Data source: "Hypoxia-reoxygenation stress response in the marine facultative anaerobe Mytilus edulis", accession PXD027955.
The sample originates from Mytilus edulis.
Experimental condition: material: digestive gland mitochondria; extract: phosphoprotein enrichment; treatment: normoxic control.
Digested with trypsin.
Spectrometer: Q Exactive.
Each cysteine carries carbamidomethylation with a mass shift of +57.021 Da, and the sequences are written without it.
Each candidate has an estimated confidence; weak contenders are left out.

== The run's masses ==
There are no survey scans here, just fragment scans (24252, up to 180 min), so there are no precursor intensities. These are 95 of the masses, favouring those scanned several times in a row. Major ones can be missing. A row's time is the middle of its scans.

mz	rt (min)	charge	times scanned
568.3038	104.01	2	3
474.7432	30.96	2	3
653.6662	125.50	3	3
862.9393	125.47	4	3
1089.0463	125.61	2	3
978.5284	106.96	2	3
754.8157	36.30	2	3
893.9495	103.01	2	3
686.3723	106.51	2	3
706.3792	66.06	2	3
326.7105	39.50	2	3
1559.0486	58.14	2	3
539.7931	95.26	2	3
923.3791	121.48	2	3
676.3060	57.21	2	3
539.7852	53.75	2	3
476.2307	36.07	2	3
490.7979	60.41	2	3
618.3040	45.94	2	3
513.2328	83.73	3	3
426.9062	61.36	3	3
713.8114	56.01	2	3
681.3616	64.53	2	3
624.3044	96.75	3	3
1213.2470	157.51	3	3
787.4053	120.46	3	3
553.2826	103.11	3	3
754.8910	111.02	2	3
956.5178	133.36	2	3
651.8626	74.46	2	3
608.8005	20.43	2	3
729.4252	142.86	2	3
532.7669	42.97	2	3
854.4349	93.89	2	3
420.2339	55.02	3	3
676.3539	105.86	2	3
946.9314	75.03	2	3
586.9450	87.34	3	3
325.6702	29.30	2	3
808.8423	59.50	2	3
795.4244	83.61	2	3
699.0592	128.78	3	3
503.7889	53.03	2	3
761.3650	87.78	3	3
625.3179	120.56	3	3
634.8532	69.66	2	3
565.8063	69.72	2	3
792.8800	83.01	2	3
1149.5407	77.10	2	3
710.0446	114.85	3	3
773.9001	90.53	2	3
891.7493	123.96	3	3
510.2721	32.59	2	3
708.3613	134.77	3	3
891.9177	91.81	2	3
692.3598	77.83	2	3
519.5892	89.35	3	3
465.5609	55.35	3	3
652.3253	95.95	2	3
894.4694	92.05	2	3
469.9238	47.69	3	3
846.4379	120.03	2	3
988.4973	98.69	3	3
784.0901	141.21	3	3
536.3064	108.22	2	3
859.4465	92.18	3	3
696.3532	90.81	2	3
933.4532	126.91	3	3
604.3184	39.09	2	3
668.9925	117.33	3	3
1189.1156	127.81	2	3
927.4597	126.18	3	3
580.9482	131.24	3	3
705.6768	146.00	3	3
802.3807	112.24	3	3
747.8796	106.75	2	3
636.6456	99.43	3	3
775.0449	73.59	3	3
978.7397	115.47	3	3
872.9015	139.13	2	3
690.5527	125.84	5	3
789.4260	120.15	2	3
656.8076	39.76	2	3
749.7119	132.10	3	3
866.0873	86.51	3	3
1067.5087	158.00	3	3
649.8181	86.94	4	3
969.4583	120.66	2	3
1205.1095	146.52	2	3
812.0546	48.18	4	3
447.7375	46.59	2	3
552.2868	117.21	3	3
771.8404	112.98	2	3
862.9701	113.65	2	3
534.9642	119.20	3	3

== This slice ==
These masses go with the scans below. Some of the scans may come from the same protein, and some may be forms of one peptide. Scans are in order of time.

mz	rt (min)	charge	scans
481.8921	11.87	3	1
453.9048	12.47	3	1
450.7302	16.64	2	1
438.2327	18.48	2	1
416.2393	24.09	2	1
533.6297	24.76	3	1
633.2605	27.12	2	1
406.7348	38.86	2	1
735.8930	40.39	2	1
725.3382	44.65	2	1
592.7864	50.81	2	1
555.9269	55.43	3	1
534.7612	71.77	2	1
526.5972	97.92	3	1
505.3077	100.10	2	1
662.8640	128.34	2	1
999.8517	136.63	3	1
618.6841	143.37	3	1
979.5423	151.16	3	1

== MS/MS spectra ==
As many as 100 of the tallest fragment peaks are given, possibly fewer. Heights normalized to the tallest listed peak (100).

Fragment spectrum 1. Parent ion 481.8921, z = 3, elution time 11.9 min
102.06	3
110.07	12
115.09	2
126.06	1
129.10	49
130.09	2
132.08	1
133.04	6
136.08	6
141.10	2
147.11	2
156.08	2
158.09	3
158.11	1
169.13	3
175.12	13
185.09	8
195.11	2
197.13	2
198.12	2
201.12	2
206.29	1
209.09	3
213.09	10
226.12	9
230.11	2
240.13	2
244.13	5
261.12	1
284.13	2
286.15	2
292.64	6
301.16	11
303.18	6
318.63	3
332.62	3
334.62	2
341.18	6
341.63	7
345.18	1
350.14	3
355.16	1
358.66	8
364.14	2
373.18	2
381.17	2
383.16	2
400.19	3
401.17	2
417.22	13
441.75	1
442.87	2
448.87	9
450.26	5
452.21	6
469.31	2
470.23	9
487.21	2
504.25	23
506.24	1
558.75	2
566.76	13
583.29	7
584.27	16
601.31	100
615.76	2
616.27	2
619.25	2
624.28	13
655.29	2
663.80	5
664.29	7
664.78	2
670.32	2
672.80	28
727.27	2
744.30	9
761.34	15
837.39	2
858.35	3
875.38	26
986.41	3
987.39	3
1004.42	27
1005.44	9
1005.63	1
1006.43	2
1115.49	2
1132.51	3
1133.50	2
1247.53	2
Peptide: VPDKENCPSNQR - 99%
Peaks accounted for: Imm-E = 102.06, Imm-C(cam) = 133.04, y1-NH3 = 158.09, a2 = 169.13, y1 = 175.12, int. PS = 185.09, b2 = 197.13, int. PD = 213.09, int. DK = 244.13, y2-NH3 = 286.15, y5(2+) = 301.16, y2 = 303.18, int. PDK = 341.18, y6(2+) = 381.17, y3-NH3 = 400.19, y3 = 417.22, y11(3+) = 448.87, int. PDKE = 470.23, int. DKEN = 487.21, y4 = 504.25, y9(2+) = 566.76, y5-H2O = 583.29, y5 = 601.31, y10-NH3(2+) = 615.76, y10(2+) = 624.28, y11-H2O(2+) = 663.80, y11-NH3(2+) = 664.29, y11(2+) = 672.80, y6-NH3 = 744.30, y6 = 761.34, y7-NH3 = 858.35, y7 = 875.38, y8-H2O = 986.41, y8-NH3 = 987.39, y8 = 1004.42, y9-NH3 = 1115.49, y9 = 1132.51, y10 = 1247.53

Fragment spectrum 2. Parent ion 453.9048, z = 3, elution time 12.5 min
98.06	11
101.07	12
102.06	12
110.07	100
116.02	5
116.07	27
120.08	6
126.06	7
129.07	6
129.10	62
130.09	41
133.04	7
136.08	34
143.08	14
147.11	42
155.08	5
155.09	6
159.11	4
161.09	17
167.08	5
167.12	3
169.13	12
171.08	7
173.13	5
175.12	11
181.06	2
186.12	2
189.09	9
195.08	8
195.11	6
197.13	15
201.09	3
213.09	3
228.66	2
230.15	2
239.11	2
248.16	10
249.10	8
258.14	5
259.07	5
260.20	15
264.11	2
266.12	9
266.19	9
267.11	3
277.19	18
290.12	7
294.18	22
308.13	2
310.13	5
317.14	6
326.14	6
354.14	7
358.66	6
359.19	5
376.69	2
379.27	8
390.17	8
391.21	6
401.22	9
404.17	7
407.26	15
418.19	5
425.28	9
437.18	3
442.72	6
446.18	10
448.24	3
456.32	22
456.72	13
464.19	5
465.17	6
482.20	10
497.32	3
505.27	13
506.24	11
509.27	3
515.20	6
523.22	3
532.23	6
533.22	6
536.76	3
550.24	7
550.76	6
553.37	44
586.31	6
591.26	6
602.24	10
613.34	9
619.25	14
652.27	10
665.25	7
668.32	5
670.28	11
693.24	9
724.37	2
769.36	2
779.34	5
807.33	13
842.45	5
Peptide: STHQSEHPPVIK - 99%
Peaks accounted for: Imm-Q = 101.07, Imm-E = 102.06, Imm-H = 110.07, y1-H2O = 129.10, y1-NH3 = 130.09, y1 = 147.11, a2 = 161.09, b2-H2O = 171.08, b2 = 189.09, y4(2+) = 228.66, y2 = 260.20, y5(2+) = 277.19, int. PPV = 294.18, b3-H2O = 308.13, b3 = 326.14, int. SEH = 354.14, y10(3+) = 391.21, b7(2+) = 404.17, int. PPVI = 407.26, b4-NH3 = 437.18, y4 = 456.32, int. HQSE = 482.20, y9-NH3(2+) = 509.27, b5-H2O = 523.22, b10(2+) = 550.76, y5 = 553.37, y10(2+) = 586.31, b6-H2O = 652.27, b6 = 670.28, a7 = 779.34, b7 = 807.33

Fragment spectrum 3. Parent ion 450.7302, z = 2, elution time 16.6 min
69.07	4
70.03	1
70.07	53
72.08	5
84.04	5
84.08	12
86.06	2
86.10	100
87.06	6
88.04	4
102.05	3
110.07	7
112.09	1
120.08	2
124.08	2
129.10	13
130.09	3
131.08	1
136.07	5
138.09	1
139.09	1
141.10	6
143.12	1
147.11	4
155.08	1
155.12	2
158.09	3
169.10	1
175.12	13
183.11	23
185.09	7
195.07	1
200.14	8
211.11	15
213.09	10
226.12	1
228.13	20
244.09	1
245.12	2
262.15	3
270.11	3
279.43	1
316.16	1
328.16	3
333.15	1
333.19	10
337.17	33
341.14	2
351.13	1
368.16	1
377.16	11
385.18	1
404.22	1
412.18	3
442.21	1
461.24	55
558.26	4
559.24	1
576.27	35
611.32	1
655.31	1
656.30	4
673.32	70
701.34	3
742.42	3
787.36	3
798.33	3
Peptide: INPDGAASR - 99%
Peaks accounted for: Imm-P = 70.07, Imm-L/I = 86.10, Imm-N = 87.06, Imm-D = 88.04, Imm-R-NH3 = 112.09, y1-NH3 = 158.09, y1 = 175.12, int. PD-CO = 185.09, a2 = 200.14, b2-NH3 = 211.11, int. PD = 213.09, b2 = 228.13, int. DGA = 244.09, y2-NH3 = 245.12, y2 = 262.15, int. PDG = 270.11, y3-NH3 = 316.16, y7-H2O(2+) = 328.16, y3 = 333.19, y7(2+) = 337.17, int. PDGA = 341.14, y8-H2O(2+) = 385.18, y4 = 404.22, int. PDGAA = 412.18, parent-NH3(2+) = 442.21, y5 = 461.24, y6-H2O = 558.26, y6-NH3 = 559.24, y6 = 576.27, y7-H2O = 655.31, y7-NH3 = 656.30, y7 = 673.32, y8 = 787.36

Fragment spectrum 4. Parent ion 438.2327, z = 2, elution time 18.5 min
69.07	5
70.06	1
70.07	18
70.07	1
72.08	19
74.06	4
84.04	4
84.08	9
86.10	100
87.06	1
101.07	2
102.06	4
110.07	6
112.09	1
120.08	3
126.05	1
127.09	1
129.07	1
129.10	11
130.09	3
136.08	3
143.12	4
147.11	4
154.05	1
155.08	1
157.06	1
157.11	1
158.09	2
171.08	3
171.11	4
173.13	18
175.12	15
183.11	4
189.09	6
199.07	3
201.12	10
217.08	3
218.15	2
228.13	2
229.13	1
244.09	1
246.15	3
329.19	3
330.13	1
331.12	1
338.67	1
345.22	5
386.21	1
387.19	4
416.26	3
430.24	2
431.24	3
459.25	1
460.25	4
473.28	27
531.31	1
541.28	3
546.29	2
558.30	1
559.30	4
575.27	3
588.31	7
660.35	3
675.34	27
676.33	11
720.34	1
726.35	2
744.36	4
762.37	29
Peptide: ISSDGAVAR - 99%
Peaks accounted for: Imm-V = 72.08, Imm-L/I = 86.10, int. GA-CO = 101.07, Imm-R-NH3 = 112.09, int. GA = 129.07, int. AV-CO = 143.12, y1-H2O = 157.11, y1-NH3 = 158.09, int. AV = 171.11, a2 = 173.13, y1 = 175.12, b2-H2O = 183.11, b2 = 201.12, int. GAV = 228.13, y2-NH3 = 229.13, int. DGA = 244.09, y2 = 246.15, int. SDGA = 331.12, y3 = 345.22, y4 = 416.26, y5 = 473.28, y6 = 588.31, y7 = 675.34, y8-H2O = 744.36, y8 = 762.37

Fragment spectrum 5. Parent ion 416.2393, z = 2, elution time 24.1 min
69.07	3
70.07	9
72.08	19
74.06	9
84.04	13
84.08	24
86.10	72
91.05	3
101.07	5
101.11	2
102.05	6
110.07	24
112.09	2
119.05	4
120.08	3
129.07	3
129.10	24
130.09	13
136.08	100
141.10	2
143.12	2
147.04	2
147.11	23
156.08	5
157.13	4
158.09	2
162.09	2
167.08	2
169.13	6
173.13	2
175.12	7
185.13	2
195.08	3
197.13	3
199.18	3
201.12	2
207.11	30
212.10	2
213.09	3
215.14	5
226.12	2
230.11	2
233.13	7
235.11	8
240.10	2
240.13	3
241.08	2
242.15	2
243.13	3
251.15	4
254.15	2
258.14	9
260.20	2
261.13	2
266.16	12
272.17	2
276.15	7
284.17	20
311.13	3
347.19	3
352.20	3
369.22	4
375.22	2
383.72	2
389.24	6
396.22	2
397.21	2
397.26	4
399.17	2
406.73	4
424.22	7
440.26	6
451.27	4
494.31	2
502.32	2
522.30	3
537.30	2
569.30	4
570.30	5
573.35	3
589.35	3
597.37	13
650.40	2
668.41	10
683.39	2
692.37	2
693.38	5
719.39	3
Peptide: YASLIHK - 99%
Peaks accounted for: Imm-K-NH3 = 84.08, Imm-L/I = 86.10, Imm-K = 101.11, Imm-H = 110.07, y1-H2O = 129.10, y1-NH3 = 130.09, Imm-Y = 136.08, y1 = 147.11, int. SL-CO = 173.13, int. SL = 201.12, a2 = 207.11, b2 = 235.11, int. IH = 251.15, y2-H2O = 266.16, y2 = 284.17, y3 = 397.26, int. SLIH = 451.27, y5 = 597.37, y6-H2O = 650.40, y6 = 668.41

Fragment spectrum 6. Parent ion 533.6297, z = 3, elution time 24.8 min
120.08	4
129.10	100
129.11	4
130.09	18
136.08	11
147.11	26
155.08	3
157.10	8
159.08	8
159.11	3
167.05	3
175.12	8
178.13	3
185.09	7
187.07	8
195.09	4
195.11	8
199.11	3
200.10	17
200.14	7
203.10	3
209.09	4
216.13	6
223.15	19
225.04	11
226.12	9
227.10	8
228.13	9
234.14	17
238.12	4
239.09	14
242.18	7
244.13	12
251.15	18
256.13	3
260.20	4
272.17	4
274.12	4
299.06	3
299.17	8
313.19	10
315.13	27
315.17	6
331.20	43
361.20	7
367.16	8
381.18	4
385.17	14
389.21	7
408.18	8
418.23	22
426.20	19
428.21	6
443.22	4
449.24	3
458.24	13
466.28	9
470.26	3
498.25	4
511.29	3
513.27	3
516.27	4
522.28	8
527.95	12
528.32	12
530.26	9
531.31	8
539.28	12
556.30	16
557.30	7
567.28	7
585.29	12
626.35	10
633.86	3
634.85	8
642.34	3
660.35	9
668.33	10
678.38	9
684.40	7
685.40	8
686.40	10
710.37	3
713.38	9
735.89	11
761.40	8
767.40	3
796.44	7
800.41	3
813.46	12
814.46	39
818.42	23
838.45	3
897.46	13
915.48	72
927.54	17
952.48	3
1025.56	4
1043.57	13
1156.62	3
Peptide: KDAQIKPGTEISPSK - 99%
Peaks accounted for: y1-H2O = 129.10, y1-NH3 = 130.09, y1 = 147.11, int. PG = 155.08, y3-H2O(2+) = 157.10, int. GT = 159.08, int. SP = 185.09, int. DA = 187.07, int. AQ = 200.10, a2 = 216.13, b2-H2O = 226.12, b2-NH3 = 227.10, y2 = 234.14, int. PGT-H2O = 238.12, int. IK = 242.18, b2 = 244.13, int. PGT = 256.13, y3-H2O = 313.19, int. DAQ = 315.13, b3 = 315.17, y3 = 331.20, int. PGTE = 385.17, y4 = 418.23, b4-NH3 = 426.20, int. DAQI = 428.21, b4 = 443.22, y9-H2O(2+) = 449.24, y9(2+) = 458.24, b9(2+) = 470.26, int. PGTEI = 498.25, y10(2+) = 522.28, parent-NH3(3+) = 527.95, a5 = 528.32, y5 = 531.31, b5-NH3 = 539.28, b5 = 556.30, int. PGTEIS = 585.29, y12-H2O(2+) = 633.86, b12(2+) = 634.85, y6-H2O = 642.34, y6 = 660.35, y13(2+) = 678.38, b6 = 684.40, y14(2+) = 735.89, y7 = 761.40, y8-H2O = 800.41, y8 = 818.42, y9-H2O = 897.46, y9 = 915.48, y10-H2O = 1025.56, y10 = 1043.57

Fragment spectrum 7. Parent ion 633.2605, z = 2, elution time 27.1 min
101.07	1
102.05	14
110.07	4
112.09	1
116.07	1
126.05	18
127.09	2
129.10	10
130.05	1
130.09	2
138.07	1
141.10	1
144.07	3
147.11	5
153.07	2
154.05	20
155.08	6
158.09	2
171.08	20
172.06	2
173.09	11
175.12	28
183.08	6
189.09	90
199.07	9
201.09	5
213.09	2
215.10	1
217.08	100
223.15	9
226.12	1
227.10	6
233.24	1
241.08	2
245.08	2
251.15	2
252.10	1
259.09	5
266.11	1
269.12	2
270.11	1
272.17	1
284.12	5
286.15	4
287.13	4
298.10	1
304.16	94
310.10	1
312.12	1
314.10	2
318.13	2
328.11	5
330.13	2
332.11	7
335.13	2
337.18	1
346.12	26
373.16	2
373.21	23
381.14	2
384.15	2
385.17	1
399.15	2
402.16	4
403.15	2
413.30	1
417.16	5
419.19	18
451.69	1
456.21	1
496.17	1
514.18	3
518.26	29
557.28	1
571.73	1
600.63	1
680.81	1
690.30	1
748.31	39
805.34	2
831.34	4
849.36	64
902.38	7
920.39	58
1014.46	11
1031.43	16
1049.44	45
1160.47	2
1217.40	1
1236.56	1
Peptide: SEEATDDVDER - 99%
Peaks accounted for: Imm-E = 102.05, Imm-R-NH3 = 112.09, int. AT-H2O = 155.08, y1-NH3 = 158.09, int. AT = 173.09, y1 = 175.12, int. EA-H2O = 183.08, a2 = 189.09, b2-H2O = 199.07, int. EA = 201.09, int. DV = 215.10, b2 = 217.08, int. EE-H2O = 241.08, int. DE = 245.08, int. EE = 259.09, y2-H2O = 286.15, y2-NH3 = 287.13, y2 = 304.16, int. EEA-H2O = 312.12, int. TDD-H2O = 314.10, a3 = 318.13, b3-H2O = 328.11, int. EEA = 330.13, int. TDD = 332.11, b3 = 346.12, b4-H2O = 399.15, y3-NH3 = 402.16, int. ATDD = 403.15, b4 = 417.16, y3 = 419.19, y8-H2O(2+) = 451.69, y4 = 518.26, y6 = 748.31, y7-H2O = 831.34, y7 = 849.36, y8-H2O = 902.38, y8 = 920.39, y9-H2O = 1031.43, y9 = 1049.44, y10-H2O = 1160.47

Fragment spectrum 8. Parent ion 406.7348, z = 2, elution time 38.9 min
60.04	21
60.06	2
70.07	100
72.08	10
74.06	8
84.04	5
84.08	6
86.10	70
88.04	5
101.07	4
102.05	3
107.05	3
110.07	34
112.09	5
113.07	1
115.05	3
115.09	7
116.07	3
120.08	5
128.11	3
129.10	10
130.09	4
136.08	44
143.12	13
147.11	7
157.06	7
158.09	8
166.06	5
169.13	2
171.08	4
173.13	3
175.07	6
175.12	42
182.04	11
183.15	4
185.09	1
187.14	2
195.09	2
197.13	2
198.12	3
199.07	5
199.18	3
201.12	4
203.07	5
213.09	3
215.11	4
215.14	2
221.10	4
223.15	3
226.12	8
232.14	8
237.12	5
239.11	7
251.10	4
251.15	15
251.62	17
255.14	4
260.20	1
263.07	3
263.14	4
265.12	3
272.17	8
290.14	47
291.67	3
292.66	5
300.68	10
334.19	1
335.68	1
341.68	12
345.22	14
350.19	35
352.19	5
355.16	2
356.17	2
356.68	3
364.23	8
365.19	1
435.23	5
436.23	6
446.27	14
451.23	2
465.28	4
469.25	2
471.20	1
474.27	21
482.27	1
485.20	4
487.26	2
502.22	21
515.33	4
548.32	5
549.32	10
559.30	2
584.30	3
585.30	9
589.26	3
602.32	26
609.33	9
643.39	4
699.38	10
Peptide: LPQELGR - 99%
Peaks accounted for: Imm-P = 70.07, Imm-E-H2O = 84.04, Imm-L/I = 86.10, Imm-Q = 101.07, Imm-E = 102.05, Imm-R-NH3 = 112.09, y1-NH3 = 158.09, y1 = 175.12, a2 = 183.15, int. PQ-CO = 198.12, y2-NH3 = 215.11, int. PQ = 226.12, y2 = 232.14, y5-H2O(2+) = 292.66, y6-NH3(2+) = 341.68, y3 = 345.22, y6(2+) = 350.19, int. PQE = 355.16, y4 = 474.27, y5-NH3 = 585.30, y5 = 602.32, y6 = 699.38

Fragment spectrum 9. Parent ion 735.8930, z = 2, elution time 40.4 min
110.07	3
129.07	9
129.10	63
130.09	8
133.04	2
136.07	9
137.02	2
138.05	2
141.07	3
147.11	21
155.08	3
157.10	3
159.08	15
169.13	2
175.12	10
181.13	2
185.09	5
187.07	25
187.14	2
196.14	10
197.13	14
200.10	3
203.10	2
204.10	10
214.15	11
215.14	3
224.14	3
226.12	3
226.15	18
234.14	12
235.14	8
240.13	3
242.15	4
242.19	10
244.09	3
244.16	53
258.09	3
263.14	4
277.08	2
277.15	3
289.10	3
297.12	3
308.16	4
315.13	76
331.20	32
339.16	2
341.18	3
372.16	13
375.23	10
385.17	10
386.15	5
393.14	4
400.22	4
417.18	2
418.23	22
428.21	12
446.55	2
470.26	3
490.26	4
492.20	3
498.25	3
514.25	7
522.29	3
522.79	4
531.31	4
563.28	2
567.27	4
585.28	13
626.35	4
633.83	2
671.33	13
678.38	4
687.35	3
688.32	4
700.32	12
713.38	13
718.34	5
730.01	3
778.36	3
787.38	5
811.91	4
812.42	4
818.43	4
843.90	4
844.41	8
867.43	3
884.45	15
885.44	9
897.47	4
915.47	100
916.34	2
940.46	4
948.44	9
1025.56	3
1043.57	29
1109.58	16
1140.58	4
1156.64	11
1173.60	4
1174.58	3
Relative to scan 6, this peptide measures about 128.10 Da lighter. Recurring here: that scan's y3, y4, y5, y8, y9, y10, y10(2+) and y13(2+). Moved by the same mass: scan 6's b3 to 187.07 (b2 here), b4 to 315.13 (b3 here), b5 to 428.21 (b4 here).
Peptide: DAQIKPGTEISPSK - 99%
Peaks accounted for: y1-H2O = 129.10, y1-NH3 = 130.09, y1 = 147.11, int. PG = 155.08, int. SP-CO = 157.10, a2 = 159.08, int. SP = 185.09, b2 = 187.07, int. AQ = 200.10, int. QI-CO = 214.15, int. KP = 226.15, y2 = 234.14, int. QI = 242.15, int. IK = 242.19, b3-H2O = 297.12, b3 = 315.13, y3 = 331.20, int. PGTE = 385.17, y4-H2O = 400.22, y4 = 418.23, b4 = 428.21, int. PGTEI = 498.25, y10(2+) = 522.29, y5 = 531.31, int. PGTEIS = 585.28, y13(2+) = 678.38, y8 = 818.43, y9-H2O = 897.47, y9 = 915.47, b9 = 940.46, y10-H2O = 1025.56, y10 = 1043.57, b11 = 1140.58, y11 = 1156.64

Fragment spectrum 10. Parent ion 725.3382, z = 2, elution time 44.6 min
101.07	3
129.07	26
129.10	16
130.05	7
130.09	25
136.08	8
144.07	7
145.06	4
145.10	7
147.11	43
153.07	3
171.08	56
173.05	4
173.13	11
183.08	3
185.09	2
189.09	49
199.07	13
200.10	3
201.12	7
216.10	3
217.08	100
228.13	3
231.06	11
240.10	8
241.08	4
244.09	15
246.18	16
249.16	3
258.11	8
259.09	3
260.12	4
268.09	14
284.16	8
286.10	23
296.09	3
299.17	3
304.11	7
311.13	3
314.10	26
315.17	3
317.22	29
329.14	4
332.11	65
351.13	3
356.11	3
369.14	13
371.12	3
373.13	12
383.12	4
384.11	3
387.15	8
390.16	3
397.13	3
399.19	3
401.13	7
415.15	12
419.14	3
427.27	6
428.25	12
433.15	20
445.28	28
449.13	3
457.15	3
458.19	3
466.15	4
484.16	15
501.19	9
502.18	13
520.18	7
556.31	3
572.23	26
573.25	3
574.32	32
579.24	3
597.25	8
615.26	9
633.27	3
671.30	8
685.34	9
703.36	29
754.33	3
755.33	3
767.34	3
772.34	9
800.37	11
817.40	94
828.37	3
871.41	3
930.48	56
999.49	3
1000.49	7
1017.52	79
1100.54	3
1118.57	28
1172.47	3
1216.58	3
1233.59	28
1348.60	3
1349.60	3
Peptide: TDDTSLNEEQAVK - 99%
Peaks accounted for: Imm-Q = 101.07, y1-H2O = 129.10, y1-NH3 = 130.09, y1 = 147.11, int. SL-CO = 173.13, a2 = 189.09, b2-H2O = 199.07, int. QA = 200.10, int. SL = 201.12, int. NE-CO = 216.10, b2 = 217.08, int. LN = 228.13, int. DD = 231.06, int. EQ-H2O = 240.10, int. EE-H2O = 241.08, int. NE = 244.09, y2 = 246.18, int. EQ = 258.11, int. EE = 259.09, int. QAV = 299.17, a3 = 304.11, int. EQA-H2O = 311.13, b3-H2O = 314.10, int. SLN = 315.17, y3 = 317.22, int. EQA = 329.14, b3 = 332.11, int. EEQ-H2O = 369.14, int. NEE = 373.13, int. EEQ = 387.15, b4-H2O = 415.15, int. DDTS = 419.14, y4-H2O = 427.27, b4 = 433.15, y4 = 445.28, int. EEQA = 458.19, int. NEEQ = 501.19, b5-H2O = 502.18, y5-H2O = 556.31, y5 = 574.32, b6-H2O = 615.26, b6 = 633.27, y6 = 703.36, y7-NH3 = 800.37, y7 = 817.40, y8 = 930.48, y9-NH3 = 1000.49, y9 = 1017.52, y10 = 1118.57, y11 = 1233.59

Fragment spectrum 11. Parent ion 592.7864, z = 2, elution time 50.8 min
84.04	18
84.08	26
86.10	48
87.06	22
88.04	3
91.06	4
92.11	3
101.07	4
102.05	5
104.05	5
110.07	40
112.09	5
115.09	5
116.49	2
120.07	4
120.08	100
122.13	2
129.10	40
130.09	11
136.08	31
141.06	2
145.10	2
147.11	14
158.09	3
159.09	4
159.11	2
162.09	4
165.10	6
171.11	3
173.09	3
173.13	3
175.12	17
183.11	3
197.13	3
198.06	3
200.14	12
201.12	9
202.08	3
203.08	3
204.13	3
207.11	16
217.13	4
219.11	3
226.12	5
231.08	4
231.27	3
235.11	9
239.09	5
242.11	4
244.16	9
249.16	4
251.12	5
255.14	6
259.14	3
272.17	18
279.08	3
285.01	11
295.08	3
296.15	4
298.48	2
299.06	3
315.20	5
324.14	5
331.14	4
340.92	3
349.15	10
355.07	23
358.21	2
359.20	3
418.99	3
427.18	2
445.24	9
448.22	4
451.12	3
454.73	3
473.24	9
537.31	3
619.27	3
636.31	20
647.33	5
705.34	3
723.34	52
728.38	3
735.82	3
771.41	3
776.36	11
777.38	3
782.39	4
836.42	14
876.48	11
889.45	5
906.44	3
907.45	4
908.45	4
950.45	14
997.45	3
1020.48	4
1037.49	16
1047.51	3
Peptide: FSNLSYNSPR - 99%
Peaks accounted for: Imm-L/I = 86.10, Imm-N = 87.06, Imm-R-NH3 = 112.09, Imm-F = 120.08, Imm-Y = 136.08, y1-NH3 = 158.09, int. LS-CO = 173.13, y1 = 175.12, int. LS-H2O = 183.11, int. LS = 201.12, int. SN = 202.08, a2 = 207.11, b2 = 235.11, y2-NH3 = 255.14, y2 = 272.17, b3-H2O = 331.14, b3 = 349.15, y3 = 359.20, y4 = 473.24, y5 = 636.31, y6 = 723.34, y7 = 836.42, y9-NH3 = 1020.48, y9 = 1037.49

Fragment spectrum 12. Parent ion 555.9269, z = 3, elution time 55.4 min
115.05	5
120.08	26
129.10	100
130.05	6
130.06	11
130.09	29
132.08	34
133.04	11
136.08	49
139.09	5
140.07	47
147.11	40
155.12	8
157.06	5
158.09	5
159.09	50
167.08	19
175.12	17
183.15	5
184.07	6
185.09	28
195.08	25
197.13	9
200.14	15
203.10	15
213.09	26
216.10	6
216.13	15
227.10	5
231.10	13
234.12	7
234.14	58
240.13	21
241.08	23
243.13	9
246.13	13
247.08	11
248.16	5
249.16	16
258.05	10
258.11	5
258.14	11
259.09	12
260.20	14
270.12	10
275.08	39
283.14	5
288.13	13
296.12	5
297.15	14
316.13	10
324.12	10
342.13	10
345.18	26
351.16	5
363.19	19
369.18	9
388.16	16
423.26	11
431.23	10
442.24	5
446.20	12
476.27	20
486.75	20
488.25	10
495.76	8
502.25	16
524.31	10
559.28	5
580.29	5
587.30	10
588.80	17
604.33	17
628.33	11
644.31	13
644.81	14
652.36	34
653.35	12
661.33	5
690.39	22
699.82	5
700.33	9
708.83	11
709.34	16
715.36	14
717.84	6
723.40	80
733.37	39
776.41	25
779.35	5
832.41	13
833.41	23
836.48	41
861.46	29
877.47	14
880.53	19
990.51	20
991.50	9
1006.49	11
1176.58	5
Peptide: ETEEWEKEQLESK with an M+1 precursor - 99%
Peaks accounted for: y1-H2O = 129.10, y1-NH3 = 130.09, y1 = 147.11, Imm-W = 159.09, a2 = 203.10, b2-H2O = 213.09, y2-H2O = 216.13, b2 = 231.10, y2 = 234.14, b3-H2O = 342.13, y3-H2O = 345.18, y3 = 363.19, y7(2+) = 431.23, y4 = 476.27, y8-H2O(2+) = 486.75, y8(2+) = 495.76, y5-NH3 = 587.30, y9(2+) = 588.80, y5 = 604.33, y10-H2O(2+) = 644.31, y10-NH3(2+) = 644.81, y11-H2O(2+) = 708.83, y11-H2O(2+) isotope = 709.34, y6-H2O = 715.36, y11(2+) = 717.84, y6 = 733.37, y7 = 861.46, y8 = 990.51, y9 = 1176.58

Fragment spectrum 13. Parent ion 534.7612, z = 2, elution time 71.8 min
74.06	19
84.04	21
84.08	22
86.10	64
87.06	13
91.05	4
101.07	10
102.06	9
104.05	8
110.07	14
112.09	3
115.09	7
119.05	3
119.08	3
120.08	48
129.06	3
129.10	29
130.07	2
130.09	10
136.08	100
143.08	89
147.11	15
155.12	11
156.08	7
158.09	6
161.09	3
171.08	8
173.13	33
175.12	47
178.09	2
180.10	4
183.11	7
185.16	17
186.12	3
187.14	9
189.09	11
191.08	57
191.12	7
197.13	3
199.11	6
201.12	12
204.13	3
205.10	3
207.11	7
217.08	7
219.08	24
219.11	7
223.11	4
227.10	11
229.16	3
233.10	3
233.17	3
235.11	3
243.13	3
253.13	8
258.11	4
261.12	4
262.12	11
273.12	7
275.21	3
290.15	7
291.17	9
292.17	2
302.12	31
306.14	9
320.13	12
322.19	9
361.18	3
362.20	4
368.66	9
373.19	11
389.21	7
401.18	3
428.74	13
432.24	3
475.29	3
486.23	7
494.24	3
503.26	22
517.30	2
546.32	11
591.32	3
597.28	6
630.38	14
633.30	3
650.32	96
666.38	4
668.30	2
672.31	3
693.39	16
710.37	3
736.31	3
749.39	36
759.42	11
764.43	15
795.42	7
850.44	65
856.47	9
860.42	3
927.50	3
Peptide: SMTVFNVDR - 99%
Peaks accounted for: Imm-T = 74.06, Imm-N = 87.06, Imm-M = 104.05, Imm-R-NH3 = 112.09, Imm-F = 120.08, y1-NH3 = 158.09, y1 = 175.12, a2 = 191.08, b2 = 219.08, y2-NH3 = 273.12, y2 = 290.15, b3-H2O = 302.12, b3 = 320.13, int. VFN = 361.18, y3 = 389.21, b4-H2O = 401.18, y4-NH3 = 486.23, y4 = 503.26, y5-NH3 = 633.30, y5 = 650.32, y6 = 749.39, y7 = 850.44

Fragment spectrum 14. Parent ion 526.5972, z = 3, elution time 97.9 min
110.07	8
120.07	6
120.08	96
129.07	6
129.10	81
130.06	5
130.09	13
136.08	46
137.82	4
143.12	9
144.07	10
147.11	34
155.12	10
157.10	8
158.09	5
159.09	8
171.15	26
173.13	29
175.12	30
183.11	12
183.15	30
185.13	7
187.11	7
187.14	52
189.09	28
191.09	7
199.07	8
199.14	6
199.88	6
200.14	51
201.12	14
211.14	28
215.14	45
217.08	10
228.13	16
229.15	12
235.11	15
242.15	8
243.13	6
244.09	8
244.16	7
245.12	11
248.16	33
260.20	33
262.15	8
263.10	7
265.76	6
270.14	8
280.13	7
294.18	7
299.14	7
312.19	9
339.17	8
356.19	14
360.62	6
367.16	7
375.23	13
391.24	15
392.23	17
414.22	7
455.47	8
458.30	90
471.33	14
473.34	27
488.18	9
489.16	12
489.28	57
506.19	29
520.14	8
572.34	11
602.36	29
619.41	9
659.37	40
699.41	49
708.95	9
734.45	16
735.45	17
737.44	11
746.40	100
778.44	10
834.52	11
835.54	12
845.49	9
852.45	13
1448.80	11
Peptide: NLQDFDVSSNPLTK - 99%
Peaks accounted for: Imm-F = 120.08, y1-H2O = 129.10, y1-NH3 = 130.09, y1 = 147.11, a2 = 200.14, b2 = 228.13, y2 = 248.16, int. PLT-H2O = 294.18, int. PLT = 312.19, b3-NH3 = 339.17, b3 = 356.19, y4 = 458.30, int. QDFD = 506.19, y5 = 572.34, y6 = 659.37, y7 = 746.40

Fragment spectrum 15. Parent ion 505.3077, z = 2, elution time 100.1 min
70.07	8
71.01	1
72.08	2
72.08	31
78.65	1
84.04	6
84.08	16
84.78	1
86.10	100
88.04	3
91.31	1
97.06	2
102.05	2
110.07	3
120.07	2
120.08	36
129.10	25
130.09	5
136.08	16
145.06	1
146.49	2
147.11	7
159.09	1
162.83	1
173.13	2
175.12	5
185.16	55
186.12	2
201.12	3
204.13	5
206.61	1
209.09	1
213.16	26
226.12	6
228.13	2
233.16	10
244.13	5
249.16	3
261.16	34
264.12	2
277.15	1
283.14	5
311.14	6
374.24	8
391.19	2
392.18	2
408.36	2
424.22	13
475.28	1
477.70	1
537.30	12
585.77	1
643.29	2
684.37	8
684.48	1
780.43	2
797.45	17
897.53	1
Peptide: LVLFYLNK - 99%
Peaks accounted for: Imm-V = 72.08, Imm-K-NH3 = 84.08, Imm-L/I = 86.10, Imm-F = 120.08, y1-H2O = 129.10, y1-NH3 = 130.09, Imm-Y = 136.08, y1 = 147.11, a2 = 185.16, b2 = 213.16, int. LN = 228.13, y2-NH3 = 244.13, int. YL-CO = 249.16, y2 = 261.16, int. YL = 277.15, int. FY-CO = 283.14, int. FY = 311.14, y3 = 374.24, int. YLN = 391.19, int. LFY = 424.22, y4 = 537.30, y5 = 684.37, y6-NH3 = 780.43, y6 = 797.45

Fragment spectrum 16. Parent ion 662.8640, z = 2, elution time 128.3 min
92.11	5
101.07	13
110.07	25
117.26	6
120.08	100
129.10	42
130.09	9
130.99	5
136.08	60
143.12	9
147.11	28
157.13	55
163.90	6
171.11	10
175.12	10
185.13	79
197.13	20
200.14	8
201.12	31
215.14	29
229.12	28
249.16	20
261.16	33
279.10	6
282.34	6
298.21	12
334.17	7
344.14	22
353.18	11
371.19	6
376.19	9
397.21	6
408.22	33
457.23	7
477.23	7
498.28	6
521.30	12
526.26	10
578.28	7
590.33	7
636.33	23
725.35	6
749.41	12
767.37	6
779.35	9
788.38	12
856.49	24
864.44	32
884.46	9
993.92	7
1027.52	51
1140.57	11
Peptide: LAIYDIDLFNK - 99%
Peaks accounted for: Imm-F = 120.08, y1-H2O = 129.10, y1-NH3 = 130.09, Imm-Y = 136.08, y1 = 147.11, a2 = 157.13, b2 = 185.13, int. DI-CO = 201.12, int. DI = 229.12, y2 = 261.16, int. YD = 279.10, b3 = 298.21, int. DID = 344.14, int. DLF = 376.19, y3 = 408.22, int. DIDL = 457.23, y4 = 521.30, y5 = 636.33, y6 = 749.41, y7 = 864.44, y8 = 1027.52, y9 = 1140.57

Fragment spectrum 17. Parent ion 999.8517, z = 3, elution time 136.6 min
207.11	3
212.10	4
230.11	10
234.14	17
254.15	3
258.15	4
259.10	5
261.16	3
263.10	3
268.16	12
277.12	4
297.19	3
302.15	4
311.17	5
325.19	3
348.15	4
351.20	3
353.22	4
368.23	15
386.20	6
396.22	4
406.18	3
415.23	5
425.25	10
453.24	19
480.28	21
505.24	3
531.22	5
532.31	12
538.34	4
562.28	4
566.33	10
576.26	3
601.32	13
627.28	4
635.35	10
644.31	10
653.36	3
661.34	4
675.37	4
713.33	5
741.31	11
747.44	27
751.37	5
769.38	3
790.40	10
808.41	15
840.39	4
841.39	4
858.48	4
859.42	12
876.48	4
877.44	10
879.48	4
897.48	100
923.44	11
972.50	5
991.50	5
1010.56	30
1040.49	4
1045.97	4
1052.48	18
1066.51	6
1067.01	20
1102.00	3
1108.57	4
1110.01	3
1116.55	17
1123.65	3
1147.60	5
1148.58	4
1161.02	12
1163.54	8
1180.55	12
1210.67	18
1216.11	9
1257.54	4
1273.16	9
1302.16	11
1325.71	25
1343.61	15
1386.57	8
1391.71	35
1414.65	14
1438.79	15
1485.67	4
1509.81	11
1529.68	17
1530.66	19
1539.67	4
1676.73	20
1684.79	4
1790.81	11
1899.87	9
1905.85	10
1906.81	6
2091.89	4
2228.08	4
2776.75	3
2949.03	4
Peptide: AGGPLGLSIVGGSDLSSHPFGVDEPGIFVSK with an M+1 precursor - 90%
Peaks accounted for: int. GGP = 212.10, y2 = 234.14, int. GLS = 258.15, int. GPL = 268.16, int. PFG = 302.15, int. GGPL = 325.19, a5 = 368.23, b5 = 396.22, int. PGIF = 415.23, a6 = 425.25, b6 = 453.24, y4 = 480.28, a7 = 538.34, b7 = 566.33, b8-H2O = 635.35, b8 = 653.36, y7 = 747.44, y15(2+) = 808.41, y8-H2O = 858.48, y8 = 876.48, y9 = 991.50, y21(2+) = 1066.51, y21(2+) isotope = 1067.01, b24-H2O(2+) = 1116.55, y11 = 1147.60, y24(2+) = 1216.11, y13 = 1391.71

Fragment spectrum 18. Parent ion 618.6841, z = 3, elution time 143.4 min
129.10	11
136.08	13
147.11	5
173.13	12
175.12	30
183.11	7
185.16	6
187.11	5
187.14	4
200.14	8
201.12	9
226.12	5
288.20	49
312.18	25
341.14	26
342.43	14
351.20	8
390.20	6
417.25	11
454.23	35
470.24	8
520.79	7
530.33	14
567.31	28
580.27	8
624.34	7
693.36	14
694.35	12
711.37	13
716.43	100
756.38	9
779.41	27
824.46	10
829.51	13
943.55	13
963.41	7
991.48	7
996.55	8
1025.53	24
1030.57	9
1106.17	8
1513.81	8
Peptide: LPQDIGSLSNLVSLELR - 98%
Peaks accounted for: int. SL-CO = 173.13, y1 = 175.12, int. SL-H2O = 183.11, int. VS = 187.11, int. SL = 201.12, int. PQ = 226.12, y2 = 288.20, int. PQD = 341.14, y3 = 417.25, b4 = 454.23, y4 = 530.33, b5 = 567.31, b6 = 624.34, b7-H2O = 693.36, b7-NH3 = 694.35, b7 = 711.37, y6 = 716.43, b8 = 824.46, y7 = 829.51, y8 = 943.55, b10 = 1025.53

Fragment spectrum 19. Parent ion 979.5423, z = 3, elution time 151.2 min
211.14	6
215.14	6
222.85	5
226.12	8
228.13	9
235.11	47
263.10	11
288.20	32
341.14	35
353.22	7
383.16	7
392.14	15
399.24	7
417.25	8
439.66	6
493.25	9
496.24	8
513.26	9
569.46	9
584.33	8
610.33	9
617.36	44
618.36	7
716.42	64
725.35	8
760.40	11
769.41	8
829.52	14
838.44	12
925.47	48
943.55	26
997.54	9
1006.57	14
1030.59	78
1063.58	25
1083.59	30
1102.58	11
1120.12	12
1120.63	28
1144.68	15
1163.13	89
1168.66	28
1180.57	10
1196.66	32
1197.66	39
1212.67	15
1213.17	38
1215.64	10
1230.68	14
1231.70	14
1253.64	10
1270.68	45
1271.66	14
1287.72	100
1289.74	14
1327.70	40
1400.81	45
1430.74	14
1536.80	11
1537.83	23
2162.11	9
Against scan 18, this peptide measures about 1082.57 Da heavier. Recurring here: that scan's y2, y3, y6, y7 and y8. Shifted by that mass: that scan's b4 to 1536.80 (b14 here).
Peptide: LGLNDVSLDRLPQDIGSLSNLVSLELR - 99%
Peaks accounted for: int. LP = 211.14, int. PQ = 226.12, int. LN = 228.13, y2 = 288.20, int. PQD = 341.14, y3-H2O = 399.24, y3 = 417.25, b5-NH3 = 496.24, b5 = 513.26, y5 = 617.36, y6 = 716.42, b14-NH3(2+) = 760.40, y7 = 829.52, y8 = 943.55, b19(2+) = 997.54, y9 = 1030.59, b10 = 1083.59, b21-NH3(2+) = 1102.58, y21(2+) = 1163.13, b11 = 1196.66, b11 isotope = 1197.66, y22(2+) = 1212.67, y22(2+) isotope = 1213.17, y11 = 1230.68, y12-NH3 = 1270.68, y12 = 1287.72, y13 = 1400.81, b14 = 1536.80

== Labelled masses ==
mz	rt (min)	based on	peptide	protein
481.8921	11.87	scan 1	VPDKENCPSNQR	Uncharacterized protein (A0A8S3QVJ5)
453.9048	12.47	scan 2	STHQSEHPPVIK	SCRIB (A0A8S3Q6B9)
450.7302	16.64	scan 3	INPDGAASR	SCRIB (A0A8S3Q6B9)
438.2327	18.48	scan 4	ISSDGAVAR	SCRIB (A0A8S3Q6B9)
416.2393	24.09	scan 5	YASLIHK	Mitochondria-eating protein (A0A8S3SQH1)
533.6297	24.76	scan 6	KDAQIKPGTEISPSK	SCRIB (A0A8S3Q6B9)
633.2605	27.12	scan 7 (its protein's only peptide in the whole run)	SEEATDDVDER	Presenilin (A0A8S3STJ9) (rests on one peptide)
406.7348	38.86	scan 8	LPQELGR	SCRIB (A0A8S3Q6B9)
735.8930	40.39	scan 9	DAQIKPGTEISPSK	SCRIB (A0A8S3Q6B9)
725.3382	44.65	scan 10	TDDTSLNEEQAVK	Mitochondria-eating protein (A0A8S3SQH1)
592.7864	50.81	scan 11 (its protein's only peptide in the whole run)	FSNLSYNSPR	G-protein coupled receptors family 1 profile domain-containing protein (A0A8S3Q1Q7) (rests on one peptide)
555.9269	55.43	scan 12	ETEEWEKEQLESK with an M+1 precursor	SCRIB (A0A8S3Q6B9)
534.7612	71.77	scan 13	SMTVFNVDR	SCRIB (A0A8S3Q6B9)
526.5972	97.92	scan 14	NLQDFDVSSNPLTK	SCRIB (A0A8S3Q6B9)
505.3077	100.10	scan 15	LVLFYLNK	RAP domain-containing protein (A0A8S3U0R6)
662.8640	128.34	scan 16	LAIYDIDLFNK	RAP domain-containing protein (A0A8S3U0R6)
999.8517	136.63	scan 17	AGGPLGLSIVGGSDLSSHPFGVDEPGIFVSK with an M+1 precursor	SCRIB (A0A8S3Q6B9)
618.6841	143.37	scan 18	LPQDIGSLSNLVSLELR	SCRIB (A0A8S3Q6B9)
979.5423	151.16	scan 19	LGLNDVSLDRLPQDIGSLSNLVSLELR	SCRIB (A0A8S3Q6B9)

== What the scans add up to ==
- Scans 2, 3, 4, 6, 8, 9, 12, 13, 14, 17, 18 and 19: 12 peptides of SCRIB (MEDL_5101, A0A8S3Q6B9). These scans cover residues 31-44, 58-84, 238-246, 275-281, 462-473, 1030-1069, 1158-1166, 1259-1271 and 1276-1290 of its 1751 residues.
- Scans 5 and 10: 2 peptides of Mitochondria-eating protein (MEDL_34499, A0A8S3SQH1). These scans cover residues 232-244 and 298-304 of its 398 residues.
- Scans 15 and 16: 2 peptides of RAP domain-containing protein (MEDL_47242, A0A8S3U0R6). These scans cover residues 475-482 and 502-512 of its 811 residues.